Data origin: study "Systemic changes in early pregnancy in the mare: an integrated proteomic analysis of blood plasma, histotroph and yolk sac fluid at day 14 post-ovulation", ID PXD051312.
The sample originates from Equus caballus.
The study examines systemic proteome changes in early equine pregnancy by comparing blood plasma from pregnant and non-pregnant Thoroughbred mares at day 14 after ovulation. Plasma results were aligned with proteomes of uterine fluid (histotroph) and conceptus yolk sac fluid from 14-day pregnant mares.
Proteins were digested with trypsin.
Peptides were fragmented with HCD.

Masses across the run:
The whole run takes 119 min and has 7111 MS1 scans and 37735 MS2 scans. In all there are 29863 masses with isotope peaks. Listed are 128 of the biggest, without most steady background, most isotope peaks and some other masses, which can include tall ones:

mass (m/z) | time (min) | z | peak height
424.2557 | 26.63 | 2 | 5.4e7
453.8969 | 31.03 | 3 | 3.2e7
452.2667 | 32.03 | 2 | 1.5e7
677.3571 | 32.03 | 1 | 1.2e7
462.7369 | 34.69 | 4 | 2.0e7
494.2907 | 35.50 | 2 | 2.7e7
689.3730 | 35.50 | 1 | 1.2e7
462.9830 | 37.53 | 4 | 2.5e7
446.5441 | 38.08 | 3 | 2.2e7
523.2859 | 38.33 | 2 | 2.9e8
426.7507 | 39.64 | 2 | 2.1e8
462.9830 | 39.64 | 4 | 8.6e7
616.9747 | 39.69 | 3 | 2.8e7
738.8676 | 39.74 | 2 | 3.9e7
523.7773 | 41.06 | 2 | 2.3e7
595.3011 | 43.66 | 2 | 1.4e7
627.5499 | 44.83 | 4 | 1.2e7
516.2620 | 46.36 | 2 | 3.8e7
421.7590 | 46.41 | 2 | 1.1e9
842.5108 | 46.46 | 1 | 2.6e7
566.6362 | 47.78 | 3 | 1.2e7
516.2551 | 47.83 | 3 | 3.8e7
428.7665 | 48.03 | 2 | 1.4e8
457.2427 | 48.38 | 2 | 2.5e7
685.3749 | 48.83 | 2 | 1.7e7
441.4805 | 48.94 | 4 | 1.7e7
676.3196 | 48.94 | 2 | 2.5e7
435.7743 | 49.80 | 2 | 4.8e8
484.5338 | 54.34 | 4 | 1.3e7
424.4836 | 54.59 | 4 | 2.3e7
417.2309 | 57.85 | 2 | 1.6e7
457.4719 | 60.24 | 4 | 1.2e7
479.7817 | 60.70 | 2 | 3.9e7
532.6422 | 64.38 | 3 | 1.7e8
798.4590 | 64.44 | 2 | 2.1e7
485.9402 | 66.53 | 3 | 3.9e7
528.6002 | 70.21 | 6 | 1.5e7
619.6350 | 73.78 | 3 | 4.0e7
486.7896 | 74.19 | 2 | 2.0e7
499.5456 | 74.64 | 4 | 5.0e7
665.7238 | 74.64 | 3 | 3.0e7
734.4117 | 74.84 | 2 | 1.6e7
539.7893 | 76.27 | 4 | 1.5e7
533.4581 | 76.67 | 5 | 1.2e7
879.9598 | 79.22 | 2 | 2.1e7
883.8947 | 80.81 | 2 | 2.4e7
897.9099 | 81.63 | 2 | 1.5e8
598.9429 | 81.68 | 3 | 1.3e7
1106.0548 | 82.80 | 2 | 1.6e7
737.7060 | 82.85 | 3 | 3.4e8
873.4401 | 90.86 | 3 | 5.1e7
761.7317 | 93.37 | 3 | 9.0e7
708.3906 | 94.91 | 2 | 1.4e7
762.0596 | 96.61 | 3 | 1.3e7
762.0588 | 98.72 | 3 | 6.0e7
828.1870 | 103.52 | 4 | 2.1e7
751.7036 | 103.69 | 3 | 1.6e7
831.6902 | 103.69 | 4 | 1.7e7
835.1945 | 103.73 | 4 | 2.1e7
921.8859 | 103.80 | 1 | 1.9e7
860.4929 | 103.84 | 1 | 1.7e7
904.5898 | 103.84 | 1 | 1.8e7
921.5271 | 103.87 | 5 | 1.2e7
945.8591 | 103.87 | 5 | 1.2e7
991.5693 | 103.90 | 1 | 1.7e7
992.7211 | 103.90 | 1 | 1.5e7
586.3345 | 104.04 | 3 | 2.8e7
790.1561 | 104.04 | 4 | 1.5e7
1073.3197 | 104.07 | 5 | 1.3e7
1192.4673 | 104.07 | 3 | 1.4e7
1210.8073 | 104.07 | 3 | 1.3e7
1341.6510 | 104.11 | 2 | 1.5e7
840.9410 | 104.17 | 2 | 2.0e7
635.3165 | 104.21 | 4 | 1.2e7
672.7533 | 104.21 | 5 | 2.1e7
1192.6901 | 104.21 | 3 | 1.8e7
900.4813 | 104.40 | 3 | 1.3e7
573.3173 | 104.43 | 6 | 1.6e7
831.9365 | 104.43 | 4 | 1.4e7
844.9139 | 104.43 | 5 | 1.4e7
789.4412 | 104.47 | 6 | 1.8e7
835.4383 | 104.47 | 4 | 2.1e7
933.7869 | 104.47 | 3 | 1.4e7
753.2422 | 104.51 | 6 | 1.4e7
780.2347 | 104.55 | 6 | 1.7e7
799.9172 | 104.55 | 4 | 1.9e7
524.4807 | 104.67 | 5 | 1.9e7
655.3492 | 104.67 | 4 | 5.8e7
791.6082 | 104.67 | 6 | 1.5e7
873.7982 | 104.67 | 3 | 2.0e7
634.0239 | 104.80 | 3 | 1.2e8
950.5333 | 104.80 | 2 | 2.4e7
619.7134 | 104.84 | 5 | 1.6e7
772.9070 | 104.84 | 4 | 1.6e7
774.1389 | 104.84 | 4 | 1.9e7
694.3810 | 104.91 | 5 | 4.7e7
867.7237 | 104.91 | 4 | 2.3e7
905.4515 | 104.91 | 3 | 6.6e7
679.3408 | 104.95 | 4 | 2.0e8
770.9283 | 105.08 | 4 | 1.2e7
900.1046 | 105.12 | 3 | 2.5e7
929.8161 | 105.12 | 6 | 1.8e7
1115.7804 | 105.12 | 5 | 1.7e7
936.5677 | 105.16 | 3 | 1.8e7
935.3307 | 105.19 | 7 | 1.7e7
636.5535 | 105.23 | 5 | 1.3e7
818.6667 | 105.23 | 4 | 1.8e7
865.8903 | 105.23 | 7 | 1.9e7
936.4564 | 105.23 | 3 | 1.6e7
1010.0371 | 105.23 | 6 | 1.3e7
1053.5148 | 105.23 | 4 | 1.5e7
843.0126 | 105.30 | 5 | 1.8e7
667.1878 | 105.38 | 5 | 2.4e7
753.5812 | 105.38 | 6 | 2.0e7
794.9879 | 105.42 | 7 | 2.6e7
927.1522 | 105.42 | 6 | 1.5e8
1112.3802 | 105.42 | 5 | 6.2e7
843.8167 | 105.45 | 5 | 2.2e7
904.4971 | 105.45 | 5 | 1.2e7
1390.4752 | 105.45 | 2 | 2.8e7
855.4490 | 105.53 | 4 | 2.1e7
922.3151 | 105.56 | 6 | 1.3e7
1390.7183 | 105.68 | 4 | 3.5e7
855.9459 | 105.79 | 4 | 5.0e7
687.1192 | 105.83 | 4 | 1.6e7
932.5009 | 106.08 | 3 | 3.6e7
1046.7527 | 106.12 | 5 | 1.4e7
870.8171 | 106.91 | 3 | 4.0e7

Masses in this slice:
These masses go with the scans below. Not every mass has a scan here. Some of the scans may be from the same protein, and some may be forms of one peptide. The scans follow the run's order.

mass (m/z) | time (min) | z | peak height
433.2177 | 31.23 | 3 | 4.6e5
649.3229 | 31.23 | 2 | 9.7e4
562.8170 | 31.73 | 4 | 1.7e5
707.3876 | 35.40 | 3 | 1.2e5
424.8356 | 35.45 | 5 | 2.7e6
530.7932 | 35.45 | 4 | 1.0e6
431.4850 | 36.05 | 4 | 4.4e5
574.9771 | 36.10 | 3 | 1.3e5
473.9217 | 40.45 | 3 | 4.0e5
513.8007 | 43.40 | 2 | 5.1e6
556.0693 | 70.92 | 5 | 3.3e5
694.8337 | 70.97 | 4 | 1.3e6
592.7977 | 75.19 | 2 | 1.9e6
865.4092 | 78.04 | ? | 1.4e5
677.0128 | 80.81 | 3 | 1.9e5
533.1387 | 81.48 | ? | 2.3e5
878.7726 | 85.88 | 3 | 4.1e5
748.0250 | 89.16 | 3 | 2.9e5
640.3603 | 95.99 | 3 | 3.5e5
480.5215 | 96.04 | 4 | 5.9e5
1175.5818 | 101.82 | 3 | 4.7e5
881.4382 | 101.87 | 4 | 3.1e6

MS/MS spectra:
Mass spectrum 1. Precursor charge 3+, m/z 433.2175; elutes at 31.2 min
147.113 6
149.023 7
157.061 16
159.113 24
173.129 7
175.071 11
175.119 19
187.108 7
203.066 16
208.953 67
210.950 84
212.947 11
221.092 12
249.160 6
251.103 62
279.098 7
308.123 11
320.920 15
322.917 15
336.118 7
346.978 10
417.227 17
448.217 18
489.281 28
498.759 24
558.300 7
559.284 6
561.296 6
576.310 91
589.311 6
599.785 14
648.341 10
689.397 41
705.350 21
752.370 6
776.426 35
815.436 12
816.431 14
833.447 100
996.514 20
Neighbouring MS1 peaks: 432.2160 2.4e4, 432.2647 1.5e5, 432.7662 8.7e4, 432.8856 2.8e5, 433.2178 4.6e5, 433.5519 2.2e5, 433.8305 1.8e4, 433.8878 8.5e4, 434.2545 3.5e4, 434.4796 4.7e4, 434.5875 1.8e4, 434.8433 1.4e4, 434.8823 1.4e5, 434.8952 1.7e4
Peak labels: 147.113 [y1]; 489.281 [y4]; 576.310 [y5]; 689.397 [y6]; 776.426 [y7]; 833.447 [y8]; 417.227 [y8++]; 996.514 [y9]; 498.759 [y9++]; 599.785 [y11++]; 187.108 [b2]; 558.300 [y5-H2O]; 559.284 [y5-NH3]; 815.436 [y8-H2O]; 159.113 [a2]; 175.071 [int(SD-CO)]; 203.066 [int(SD)]; 221.092 [int(YG)]; 251.103 [int(DY-CO)]; 279.098 [int(DY)]; 308.123 [int(YGS)]; 336.118 [int(DYG)]
Best candidate: VSDYGSLSGREK
Estimated confidence: 99%
From: Cathepsin Z (CTSZ, A0A9L0SA27)

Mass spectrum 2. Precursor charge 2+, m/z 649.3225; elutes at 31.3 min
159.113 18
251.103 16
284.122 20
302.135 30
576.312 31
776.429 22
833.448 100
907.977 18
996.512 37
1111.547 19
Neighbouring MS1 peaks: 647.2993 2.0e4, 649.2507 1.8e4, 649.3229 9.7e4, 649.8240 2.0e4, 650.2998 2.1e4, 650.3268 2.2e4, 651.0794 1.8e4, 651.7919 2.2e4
The same neutral mass as scan 1, in a different charge state and at about the same time. Recurring here: scan 1's y5, y7, y8 and y9.
Peak labels: 576.312 [y5]; 776.429 [y7]; 833.448 [y8]; 996.512 [y9]; 1111.547 [y10]; 302.135 [b3]; 284.122 [b3-H2O]; 159.113 [a2]
Best candidate: VSDYGSLSGREK
Estimated confidence: 90%
From: Cathepsin Z (CTSZ, A0A9L0SA27)

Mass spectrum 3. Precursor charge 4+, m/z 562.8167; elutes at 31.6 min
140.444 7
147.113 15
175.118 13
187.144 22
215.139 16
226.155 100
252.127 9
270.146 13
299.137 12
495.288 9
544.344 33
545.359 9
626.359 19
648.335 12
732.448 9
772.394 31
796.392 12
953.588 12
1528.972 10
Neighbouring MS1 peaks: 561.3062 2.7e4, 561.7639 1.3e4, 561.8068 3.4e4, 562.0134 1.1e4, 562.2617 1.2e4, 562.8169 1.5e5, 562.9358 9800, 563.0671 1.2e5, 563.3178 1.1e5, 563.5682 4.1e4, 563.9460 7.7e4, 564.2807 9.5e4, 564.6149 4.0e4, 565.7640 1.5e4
Peak labels: 147.113 [y1]; 544.344 [y5]; 953.588 [y9]; 626.359 [y13++]; 772.394 [b8]; 648.335 [b14++]; 270.146 [int(PAT)]; 299.137 [int(PGGS)]
Best candidate: SGPKPFSAPKPGGSPSPKPATKK
Estimated confidence: 60%
From: Adenylyl cyclase-associated protein (A0A9L0R5P4), if the peptide is right

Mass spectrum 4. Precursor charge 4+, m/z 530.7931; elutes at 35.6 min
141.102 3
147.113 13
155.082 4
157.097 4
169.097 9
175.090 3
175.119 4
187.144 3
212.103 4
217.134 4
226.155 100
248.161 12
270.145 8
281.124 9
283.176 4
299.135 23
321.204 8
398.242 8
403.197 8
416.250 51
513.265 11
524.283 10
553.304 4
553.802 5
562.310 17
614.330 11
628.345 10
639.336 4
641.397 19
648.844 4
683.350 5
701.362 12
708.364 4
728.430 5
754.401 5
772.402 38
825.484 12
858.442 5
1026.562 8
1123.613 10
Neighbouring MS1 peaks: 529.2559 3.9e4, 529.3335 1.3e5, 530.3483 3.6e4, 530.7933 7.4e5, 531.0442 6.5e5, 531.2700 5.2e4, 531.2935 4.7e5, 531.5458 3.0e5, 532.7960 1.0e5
Peak labels: 147.113 [y1]; 248.161 [y2]; 416.250 [y4]; 641.397 [y6]; 321.204 [y6++]; 728.430 [y7]; 825.484 [y8]; 1026.562 [y11]; 1123.613 [y12]; 562.310 [y12++]; 614.330 [b6]; 701.362 [b7]; 772.402 [b8]; 398.242 [y4-H2O]; 553.304 [y12-H2O++]; 683.350 [b7-H2O]; 639.336 [b14-H2O++]; 141.102 [int(AP-CO)]; 155.082 [int(GP)]; 169.097 [int(AP)]; 212.103 [int(PGG)]; 226.155 [int(PK)]; 270.145 [int(PAT)]; 283.176 [int(GPK)]; 299.135 [int(PGGS)]; 403.197 [int(PFSA)]; 524.283 [int(PKPGGS)]; 628.345 [int(PKPFSA)]; 553.802 [y12-H2O++ isotope]
Best candidate: SGPKPFSAPKPGGSPSPKPATK
Estimated confidence: 99%
From: Adenylyl cyclase-associated protein (A0A9L0R5P4)

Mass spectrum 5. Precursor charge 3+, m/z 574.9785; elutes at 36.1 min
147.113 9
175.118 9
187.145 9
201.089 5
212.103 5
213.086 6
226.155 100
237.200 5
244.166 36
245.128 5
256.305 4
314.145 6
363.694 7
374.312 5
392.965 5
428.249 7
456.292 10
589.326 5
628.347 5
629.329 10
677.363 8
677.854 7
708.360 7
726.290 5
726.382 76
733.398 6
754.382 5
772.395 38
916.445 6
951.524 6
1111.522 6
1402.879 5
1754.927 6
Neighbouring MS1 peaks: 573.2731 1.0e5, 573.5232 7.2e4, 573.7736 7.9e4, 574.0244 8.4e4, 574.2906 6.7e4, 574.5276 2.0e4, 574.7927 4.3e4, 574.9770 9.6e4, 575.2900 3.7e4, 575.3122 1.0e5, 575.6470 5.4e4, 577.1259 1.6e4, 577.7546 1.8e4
Relative to scan 4, the neutral mass is about 397.23 Da lighter. Shared peaks include scan 4's b8 and y1. Moved by the same mass, divided by the ion's charge: that scan's y6 to 244.166 (y2 here), y8 to 428.249 (y4 here), y11 to 629.329 (y7 here), y12 to 726.382 (y8 here), y12++ to 363.694 (y8++ here).
Peak labels: 147.113 [y1]; 244.166 [y2]; 428.249 [y4]; 629.329 [y7]; 726.382 [y8]; 363.694 [y8++]; 951.524 [y10]; 677.363 [y14++]; 772.395 [b8]; 226.155 [y2-H2O]; 708.360 [y8-H2O]; 754.382 [b8-H2O]; 212.103 [int(PGG)]; 245.128 [int(PF)]; 628.347 [int(PKPFSA)]
Best candidate: SGPKPFSAPKPGGSPSPK
Estimated confidence: 90%
From: Adenylyl cyclase-associated protein (A0A9L0R5P4)

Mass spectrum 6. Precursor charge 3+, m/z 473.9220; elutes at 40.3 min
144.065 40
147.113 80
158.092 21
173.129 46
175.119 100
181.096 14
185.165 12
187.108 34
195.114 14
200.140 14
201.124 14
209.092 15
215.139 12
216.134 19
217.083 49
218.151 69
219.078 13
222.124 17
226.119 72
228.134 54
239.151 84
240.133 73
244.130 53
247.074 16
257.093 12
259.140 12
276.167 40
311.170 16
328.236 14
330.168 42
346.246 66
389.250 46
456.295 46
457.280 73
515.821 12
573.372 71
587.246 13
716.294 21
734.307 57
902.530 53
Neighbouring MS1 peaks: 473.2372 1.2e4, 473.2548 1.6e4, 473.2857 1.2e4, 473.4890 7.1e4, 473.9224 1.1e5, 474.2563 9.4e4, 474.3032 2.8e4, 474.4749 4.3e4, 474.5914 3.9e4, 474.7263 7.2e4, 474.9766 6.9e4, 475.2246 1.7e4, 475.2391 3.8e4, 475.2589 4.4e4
Peak labels: 147.113 [y1]; 218.151 [y2]; 346.246 [y3]; 573.372 [y5]; 902.530 [y8]; 515.821 [y9++]; 144.065 [b1]; 734.307 [b6]; 200.140 [y2-H2O]; 201.124 [y2-NH3]; 328.236 [y3-H2O]; 456.295 [y4-H2O]; 457.280 [y4-NH3]; 257.093 [b2-H2O]; 587.246 [b5-H2O]; 716.294 [b6-H2O]; 330.168 [int(SEL)]
Best candidate: (ac)-TMDKSELVQKAK
Estimated confidence: 99%
From: Tyrosine 3-monooxygenase/tryptophan 5-monooxygenase activation protein beta (YWHAB, A0A9L0RLM0)

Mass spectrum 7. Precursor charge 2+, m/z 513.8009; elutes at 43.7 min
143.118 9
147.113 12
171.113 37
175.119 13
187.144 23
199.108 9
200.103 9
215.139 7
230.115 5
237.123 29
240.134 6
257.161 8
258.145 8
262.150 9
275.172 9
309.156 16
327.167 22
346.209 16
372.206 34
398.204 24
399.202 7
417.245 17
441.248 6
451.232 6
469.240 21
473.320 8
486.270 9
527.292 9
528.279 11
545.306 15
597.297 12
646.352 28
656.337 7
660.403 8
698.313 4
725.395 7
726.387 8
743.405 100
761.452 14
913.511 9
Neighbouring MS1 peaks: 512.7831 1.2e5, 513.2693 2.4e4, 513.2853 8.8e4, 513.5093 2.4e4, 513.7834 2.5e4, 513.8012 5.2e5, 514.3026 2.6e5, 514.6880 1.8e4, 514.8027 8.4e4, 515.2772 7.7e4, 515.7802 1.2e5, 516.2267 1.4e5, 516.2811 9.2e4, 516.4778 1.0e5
Peak labels: 147.113 [y1]; 275.172 [y2]; 346.209 [y3]; 417.245 [y4]; 545.306 [y5]; 646.352 [y6]; 743.405 [y7]; 372.206 [y7++]; 913.511 [y9]; 171.113 [b2]; 257.161 [y2-H2O]; 258.145 [y2-NH3]; 528.279 [y5-NH3]; 725.395 [y7-H2O]; 143.118 [a2]; 199.108 [int(PT)]; 200.103 [int(QA)]; 230.115 [int(TQ)]; 309.156 [int(PTQ-H2O)]; 327.167 [int(PTQ)]; 398.204 [int(PTQA)]; 399.202 [int(QAAQ)]; 469.240 [int(PTQAA)]; 597.297 [int(PTQAAQ)]
Best candidate: IGIPTQAAQK
Estimated confidence: 99%
From: Carboxylic ester hydrolase (LOC100050685, A0A9L0SFT5)

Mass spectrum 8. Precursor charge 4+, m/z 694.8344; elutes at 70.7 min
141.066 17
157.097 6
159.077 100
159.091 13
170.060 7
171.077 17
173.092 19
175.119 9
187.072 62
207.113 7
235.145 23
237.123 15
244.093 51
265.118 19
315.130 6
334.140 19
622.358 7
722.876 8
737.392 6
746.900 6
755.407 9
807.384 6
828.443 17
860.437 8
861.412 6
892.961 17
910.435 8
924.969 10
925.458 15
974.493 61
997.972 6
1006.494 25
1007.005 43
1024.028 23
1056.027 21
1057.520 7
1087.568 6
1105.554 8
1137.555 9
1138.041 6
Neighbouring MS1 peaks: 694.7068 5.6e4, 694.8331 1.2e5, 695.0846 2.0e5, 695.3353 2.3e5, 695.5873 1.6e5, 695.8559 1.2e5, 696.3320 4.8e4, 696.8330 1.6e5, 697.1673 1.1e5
Peak labels: 722.876 [y12++]; 860.437 [y14++]; 924.969 [y15++]; 1006.494 [y16++]; 1056.027 [y17++]; 1137.555 [y18++]; 187.072 [b2]; 244.093 [b3]; 315.130 [b4]; 828.443 [y14-CH4SO++]; 892.961 [y15-CH4SO++]; 974.493 [y16-CH4SO++]; 997.972 [y16-NH3++]; 1024.028 [y17-CH4SO++]; 1105.554 [y18-CH4SO++]; 159.077 [a2]; 237.123 [int(TY-CO)]; 265.118 [int(TY)]
Best candidate: DAGASTYVYEFQHRPSFSSVM(ox)RPK
Estimated confidence: 90%
From: Carboxylic ester hydrolase (LOC100050685, A0A9L0SFT5)

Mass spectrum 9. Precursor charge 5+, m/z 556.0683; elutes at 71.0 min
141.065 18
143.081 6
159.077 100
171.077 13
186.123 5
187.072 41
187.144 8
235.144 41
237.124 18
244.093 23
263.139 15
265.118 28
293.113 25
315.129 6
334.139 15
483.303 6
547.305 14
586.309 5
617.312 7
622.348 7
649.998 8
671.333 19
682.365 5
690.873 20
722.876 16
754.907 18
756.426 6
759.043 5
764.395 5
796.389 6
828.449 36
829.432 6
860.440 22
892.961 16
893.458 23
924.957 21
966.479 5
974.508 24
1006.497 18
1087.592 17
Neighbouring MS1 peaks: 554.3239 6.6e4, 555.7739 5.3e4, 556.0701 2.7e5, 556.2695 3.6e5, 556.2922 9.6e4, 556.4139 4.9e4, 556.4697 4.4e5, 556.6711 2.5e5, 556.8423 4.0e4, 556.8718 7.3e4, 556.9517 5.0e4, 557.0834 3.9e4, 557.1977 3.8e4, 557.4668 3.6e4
Same neutral mass as scan 8, in a different charge state and at about the same time. The peaks in common include that scan's b2, b3, b4, y12++, y14++, y15++ and y16++.
Peak labels: 547.305 [y4]; 722.876 [y12++]; 860.440 [y14++]; 924.957 [y15++]; 1006.497 [y16++]; 671.333 [y16+++]; 187.072 [b2]; 244.093 [b3]; 315.129 [b4]; 483.303 [y4-CH4SO]; 1087.592 [y10-CH4SO]; 690.873 [y12-CH4SO++]; 892.961 [y15-CH4SO++]; 159.077 [a2]; 893.458 [y15-CH4SO++ isotope]
Best candidate: DAGASTYVYEFQHRPSFSSVM(ox)RPK
Estimated confidence: 90%
From: Carboxylic ester hydrolase (LOC100050685, A0A9L0SFT5)

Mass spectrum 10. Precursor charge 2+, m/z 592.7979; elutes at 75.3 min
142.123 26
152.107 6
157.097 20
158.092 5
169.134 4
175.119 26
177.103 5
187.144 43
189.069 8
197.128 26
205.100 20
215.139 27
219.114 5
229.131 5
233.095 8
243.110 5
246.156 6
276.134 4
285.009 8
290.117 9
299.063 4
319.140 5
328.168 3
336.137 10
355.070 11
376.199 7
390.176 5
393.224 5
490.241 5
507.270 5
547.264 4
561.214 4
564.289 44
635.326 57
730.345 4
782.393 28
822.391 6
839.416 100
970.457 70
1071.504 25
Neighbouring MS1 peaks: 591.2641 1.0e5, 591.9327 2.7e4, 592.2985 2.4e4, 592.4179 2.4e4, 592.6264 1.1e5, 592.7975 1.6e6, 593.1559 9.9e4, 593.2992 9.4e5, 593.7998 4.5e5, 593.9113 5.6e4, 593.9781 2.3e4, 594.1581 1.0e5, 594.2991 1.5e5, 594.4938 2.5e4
Peak labels: 175.119 [y1]; 246.156 [y2]; 393.224 [y3]; 507.270 [y4]; 564.289 [y5]; 635.326 [y6]; 782.393 [y7]; 839.416 [y8]; 970.457 [y9]; 1071.504 [y10]; 215.139 [b2]; 158.092 [y1-NH3]; 229.131 [y2-NH3]; 376.199 [y3-NH3]; 490.241 [y4-NH3]; 547.264 [y5-NH3]; 822.391 [y8-NH3]; 197.128 [b2-H2O]; 328.168 [b3-H2O]; 187.144 [a2]; 189.069 [int(MG)]; 205.100 [int(TM-CO)]; 219.114 [int(FA)]; 233.095 [int(TM)]; 243.110 [int(AGN)]; 276.134 [int(GFA)]; 290.117 [int(TMG)]; 319.140 [int(GNF)]; 336.137 [int(MGF)]; 390.176 [int(FAGN)]
Best candidate: ITMGFAGNFAR
Estimated confidence: 99%
From: Carboxylic ester hydrolase (LOC100050685, A0A9L0SFT5)

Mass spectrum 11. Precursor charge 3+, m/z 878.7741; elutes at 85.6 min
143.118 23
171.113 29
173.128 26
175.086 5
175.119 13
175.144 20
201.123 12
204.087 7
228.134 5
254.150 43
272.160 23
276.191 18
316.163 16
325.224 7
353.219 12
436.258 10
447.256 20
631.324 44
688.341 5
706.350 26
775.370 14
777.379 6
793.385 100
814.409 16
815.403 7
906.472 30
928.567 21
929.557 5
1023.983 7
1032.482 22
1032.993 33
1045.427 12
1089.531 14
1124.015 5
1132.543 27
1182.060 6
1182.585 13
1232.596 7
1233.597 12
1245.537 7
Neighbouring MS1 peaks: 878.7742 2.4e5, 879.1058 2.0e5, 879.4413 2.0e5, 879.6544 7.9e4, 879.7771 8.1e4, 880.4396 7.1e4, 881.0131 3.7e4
Peak labels: none
Best candidate: no confident match

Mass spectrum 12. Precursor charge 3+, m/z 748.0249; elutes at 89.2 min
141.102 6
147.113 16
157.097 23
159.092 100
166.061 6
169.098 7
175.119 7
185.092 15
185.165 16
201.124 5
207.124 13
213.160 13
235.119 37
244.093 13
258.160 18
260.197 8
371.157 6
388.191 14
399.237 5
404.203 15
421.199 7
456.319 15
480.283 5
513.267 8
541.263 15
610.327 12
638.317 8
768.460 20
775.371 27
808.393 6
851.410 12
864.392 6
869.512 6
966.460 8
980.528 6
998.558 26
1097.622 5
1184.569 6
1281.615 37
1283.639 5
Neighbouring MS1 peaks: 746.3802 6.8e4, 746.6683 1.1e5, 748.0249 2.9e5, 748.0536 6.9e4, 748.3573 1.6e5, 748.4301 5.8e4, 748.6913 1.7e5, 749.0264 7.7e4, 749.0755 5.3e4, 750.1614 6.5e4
Peak labels: 147.113 [y1]; 260.197 [y2]; 480.283 [y4]; 966.460 [y8]; 1184.569 [y10]; 1281.615 [y11]; 185.092 [b2]; 371.157 [b4]; 541.263 [b6]; 638.317 [b7]; 775.371 [b8]; 388.191 [b8++]; 157.097 [a2]; 513.267 [a6]; 141.102 [int(PA-CO)]; 169.098 [int(PA)]; 207.124 [int(PH-CO)]; 235.119 [int(PH)]; 244.093 [int(DQ)]; 421.199 [int(PHW)]; 159.092 [immonium W]
Best candidate: PSGEGLPHWPAFDQNEGYLK
Estimated confidence: 99%
From: Carboxylic ester hydrolase (LOC100050685, A0A9L0SFT5)

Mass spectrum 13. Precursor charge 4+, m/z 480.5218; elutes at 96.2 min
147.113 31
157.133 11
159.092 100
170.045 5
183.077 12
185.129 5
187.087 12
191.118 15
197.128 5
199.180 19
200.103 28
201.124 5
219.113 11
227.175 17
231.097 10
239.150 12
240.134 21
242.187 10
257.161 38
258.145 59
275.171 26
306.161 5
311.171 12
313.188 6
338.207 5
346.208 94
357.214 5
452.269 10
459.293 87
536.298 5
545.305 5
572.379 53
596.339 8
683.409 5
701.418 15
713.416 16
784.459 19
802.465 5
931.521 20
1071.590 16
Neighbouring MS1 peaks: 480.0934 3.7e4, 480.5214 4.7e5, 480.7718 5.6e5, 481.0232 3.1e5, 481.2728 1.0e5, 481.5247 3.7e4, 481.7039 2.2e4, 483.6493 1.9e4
Peak labels: 147.113 [y1]; 275.171 [y2]; 346.208 [y3]; 459.293 [y4]; 572.379 [y5]; 701.418 [y6]; 802.465 [y7]; 242.187 [b2]; 357.214 [b3]; 713.416 [b6]; 784.459 [b7]; 931.521 [b8]; 257.161 [y2-H2O]; 258.145 [y2-NH3]; 683.409 [y6-H2O]; 596.339 [b5-H2O]; 157.133 [int(LA-CO)]; 185.129 [int(LA)]; 191.118 [int(AF-CO)]; 199.180 [int(LL-CO)]; 200.103 [int(AQ)]; 219.113 [int(AF)]; 227.175 [int(LL)]; 231.097 [int(TE)]; 313.188 [int(LAQ)]; 159.092 [immonium W]
Best candidate: LKDKEVAFWTELLAQK
Estimated confidence: 99%
From: Carboxylic ester hydrolase (LOC100050685, A0A9L0SFT5)

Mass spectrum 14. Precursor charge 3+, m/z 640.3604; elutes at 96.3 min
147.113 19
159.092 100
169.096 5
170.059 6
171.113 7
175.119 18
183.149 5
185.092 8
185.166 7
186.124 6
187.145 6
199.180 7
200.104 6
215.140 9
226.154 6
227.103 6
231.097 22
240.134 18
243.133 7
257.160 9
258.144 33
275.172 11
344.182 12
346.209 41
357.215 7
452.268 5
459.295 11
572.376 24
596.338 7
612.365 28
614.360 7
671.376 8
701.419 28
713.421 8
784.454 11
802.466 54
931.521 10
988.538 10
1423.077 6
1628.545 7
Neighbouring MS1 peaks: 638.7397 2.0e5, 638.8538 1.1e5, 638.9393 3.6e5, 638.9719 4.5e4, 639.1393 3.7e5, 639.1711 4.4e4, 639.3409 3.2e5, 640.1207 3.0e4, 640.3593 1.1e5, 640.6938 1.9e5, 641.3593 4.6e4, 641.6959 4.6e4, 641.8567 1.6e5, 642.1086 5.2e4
The same neutral mass as scan 13, at another charge and at about the same time. The peaks in common include that scan's b8, y1, y2, y3, y4, y5, y6 and y7.
Peak labels: 147.113 [y1]; 275.172 [y2]; 346.209 [y3]; 459.295 [y4]; 572.376 [y5]; 701.419 [y6]; 802.466 [y7]; 988.538 [y8]; 357.215 [b3]; 713.421 [b6]; 784.454 [b7]; 931.521 [b8]; 257.160 [y2-H2O]; 258.144 [y2-NH3]; 596.338 [b5-H2O]; 171.113 [int(VA)]; 200.104 [int(AQ)]; 215.140 [int(EL-CO)]; 231.097 [int(TE)]; 243.133 [int(EL)]; 344.182 [int(TEL)]; 159.092 [immonium W]
Best candidate: LKDKEVAFWTELLAQK
Estimated confidence: 99%
From: Carboxylic ester hydrolase (LOC100050685, A0A9L0SFT5)

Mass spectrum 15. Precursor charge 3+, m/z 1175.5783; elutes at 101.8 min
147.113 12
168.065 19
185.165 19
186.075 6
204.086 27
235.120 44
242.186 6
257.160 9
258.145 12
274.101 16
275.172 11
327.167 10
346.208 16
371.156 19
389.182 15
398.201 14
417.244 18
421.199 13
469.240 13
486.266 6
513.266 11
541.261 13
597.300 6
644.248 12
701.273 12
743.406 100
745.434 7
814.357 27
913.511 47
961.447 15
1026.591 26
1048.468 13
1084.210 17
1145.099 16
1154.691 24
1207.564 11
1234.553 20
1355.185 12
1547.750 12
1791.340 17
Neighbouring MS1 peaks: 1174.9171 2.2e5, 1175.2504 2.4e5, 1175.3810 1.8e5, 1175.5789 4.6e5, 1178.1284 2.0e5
Peak labels: 147.113 [y1]; 275.172 [y2]; 346.208 [y3]; 417.244 [y4]; 743.406 [y7]; 913.511 [y9]; 1026.591 [y10]; 1154.691 [y11]; 1145.099 [y21++]; 1355.185 [y24++]; 274.101 [b3]; 371.156 [b4]; 644.248 [b7]; 701.273 [b8]; 814.357 [b9]; 1048.468 [b11]; 1234.553 [b12]; 257.160 [y2-H2O]; 258.145 [y2-NH3]; 235.120 [int(PH)]; 242.186 [int(LK)]; 327.167 [int(PTQ)]; 398.201 [int(PTQA)]; 421.199 [int(PHW)]; 469.240 [int(PTQAA)]; 541.261 [int(PSGEGL)]; 597.300 [int(PTQAAQ)]
Best candidate: TGDPSGEGLPHWPAFDQNEGYLKIGIPTQAAQK as its M+2 isotope
Estimated confidence: 90%
From: Carboxylic ester hydrolase (LOC100050685, A0A9L0SFT5)

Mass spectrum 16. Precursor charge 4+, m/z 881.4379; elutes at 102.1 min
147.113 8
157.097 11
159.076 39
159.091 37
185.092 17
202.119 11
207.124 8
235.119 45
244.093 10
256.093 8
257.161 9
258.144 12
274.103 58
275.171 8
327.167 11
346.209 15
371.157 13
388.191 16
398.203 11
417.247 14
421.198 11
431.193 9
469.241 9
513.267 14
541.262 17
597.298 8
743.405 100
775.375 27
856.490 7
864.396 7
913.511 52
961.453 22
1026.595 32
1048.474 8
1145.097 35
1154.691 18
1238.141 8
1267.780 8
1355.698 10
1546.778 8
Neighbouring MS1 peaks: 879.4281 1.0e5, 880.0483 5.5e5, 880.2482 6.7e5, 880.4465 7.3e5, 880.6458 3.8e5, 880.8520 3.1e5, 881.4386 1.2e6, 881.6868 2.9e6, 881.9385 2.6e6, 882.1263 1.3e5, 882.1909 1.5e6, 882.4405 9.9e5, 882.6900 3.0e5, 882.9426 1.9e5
Against scan 7, the neutral mass is about 2496.14 Da heavier. The peaks in common include that scan's y1, y2, y3, y4, y7 and y9.
Peak labels: 147.113 [y1]; 275.171 [y2]; 346.209 [y3]; 417.247 [y4]; 743.405 [y7]; 856.490 [y8]; 913.511 [y9]; 1026.595 [y10]; 1154.691 [y11]; 1267.780 [y12]; 1145.097 [y21++]; 1238.141 [y22++]; 159.076 [b2]; 274.103 [b3]; 371.157 [b4]; 1048.474 [b11]; 257.161 [y2-H2O]; 258.144 [y2-NH3]; 256.093 [b3-H2O]; 157.097 [int(PS-CO)]; 185.092 [int(PS)]; 207.124 [int(PH-CO)]; 235.119 [int(PH)]; 244.093 [int(DQ)]; 327.167 [int(PTQ)]; 398.203 [int(PTQA)]; 421.198 [int(PHW)]; 431.193 [int(PAFD)]; 469.241 [int(PTQAA)]; 541.262 [int(PSGEGL)]; 597.298 [int(PTQAAQ)]; 159.091 [immonium W]
Best candidate: TGDPSGEGLPHWPAFDQNEGYLKIGIPTQAAQK
Estimated confidence: 90%
From: Carboxylic ester hydrolase (LOC100050685, A0A9L0SFT5)

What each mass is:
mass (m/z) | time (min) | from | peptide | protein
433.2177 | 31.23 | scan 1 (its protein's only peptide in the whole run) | VSDYGSLSGREK | CTSZ (rests on one peptide)
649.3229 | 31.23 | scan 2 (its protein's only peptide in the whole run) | VSDYGSLSGREK | CTSZ (rests on one peptide)
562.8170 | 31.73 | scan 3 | SGPKPFSAPKPGGSPSPKPATKK (uncertain) | Adenylyl cyclase-associated protein (A0A9L0R5P4), if the peptide is right
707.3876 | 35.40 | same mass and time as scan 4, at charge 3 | SGPKPFSAPKPGGSPSPKPATK | Adenylyl cyclase-associated protein (A0A9L0R5P4)
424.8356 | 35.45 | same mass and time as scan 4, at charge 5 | SGPKPFSAPKPGGSPSPKPATK | Adenylyl cyclase-associated protein (A0A9L0R5P4)
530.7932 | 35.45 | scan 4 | SGPKPFSAPKPGGSPSPKPATK | Adenylyl cyclase-associated protein (A0A9L0R5P4)
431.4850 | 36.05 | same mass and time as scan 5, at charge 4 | SGPKPFSAPKPGGSPSPK | Adenylyl cyclase-associated protein (A0A9L0R5P4)
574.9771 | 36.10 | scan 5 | SGPKPFSAPKPGGSPSPK | Adenylyl cyclase-associated protein (A0A9L0R5P4)
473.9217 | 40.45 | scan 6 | (ac)-TMDKSELVQKAK | YWHAB
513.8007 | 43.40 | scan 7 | IGIPTQAAQK | Carboxylic ester hydrolase (A0A9L0SFT5)
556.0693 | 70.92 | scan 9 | DAGASTYVYEFQHRPSFSSVM(ox)RPK | Carboxylic ester hydrolase (A0A9L0SFT5)
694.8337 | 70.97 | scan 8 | DAGASTYVYEFQHRPSFSSVM(ox)RPK | Carboxylic ester hydrolase (A0A9L0SFT5)
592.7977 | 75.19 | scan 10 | ITMGFAGNFAR | Carboxylic ester hydrolase (A0A9L0SFT5)
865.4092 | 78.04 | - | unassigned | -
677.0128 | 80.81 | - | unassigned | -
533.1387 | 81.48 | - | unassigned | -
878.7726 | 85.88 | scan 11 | unassigned | -
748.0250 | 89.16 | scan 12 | PSGEGLPHWPAFDQNEGYLK | Carboxylic ester hydrolase (A0A9L0SFT5)
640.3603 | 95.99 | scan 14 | LKDKEVAFWTELLAQK | Carboxylic ester hydrolase (A0A9L0SFT5)
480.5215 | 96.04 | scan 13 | LKDKEVAFWTELLAQK | Carboxylic ester hydrolase (A0A9L0SFT5)
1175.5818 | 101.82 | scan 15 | TGDPSGEGLPHWPAFDQNEGYLKIGIPTQAAQK as its M+2 isotope | Carboxylic ester hydrolase (A0A9L0SFT5)
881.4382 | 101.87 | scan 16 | TGDPSGEGLPHWPAFDQNEGYLKIGIPTQAAQK | Carboxylic ester hydrolase (A0A9L0SFT5)

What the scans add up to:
- Scans 4 and 5: 2 peptides of Adenylyl cyclase-associated protein (A0A9L0R5P4). These scans cover residues 312-333 of its 492 residues. Scan 3 may belong here too.
- Scans 7, 8, 9, 10, 12, 13, 14, 15 and 16: 6 peptides of Carboxylic ester hydrolase (LOC100050685, A0A9L0SFT5). These scans cover residues 425-448 and 481-540 of its 550 residues.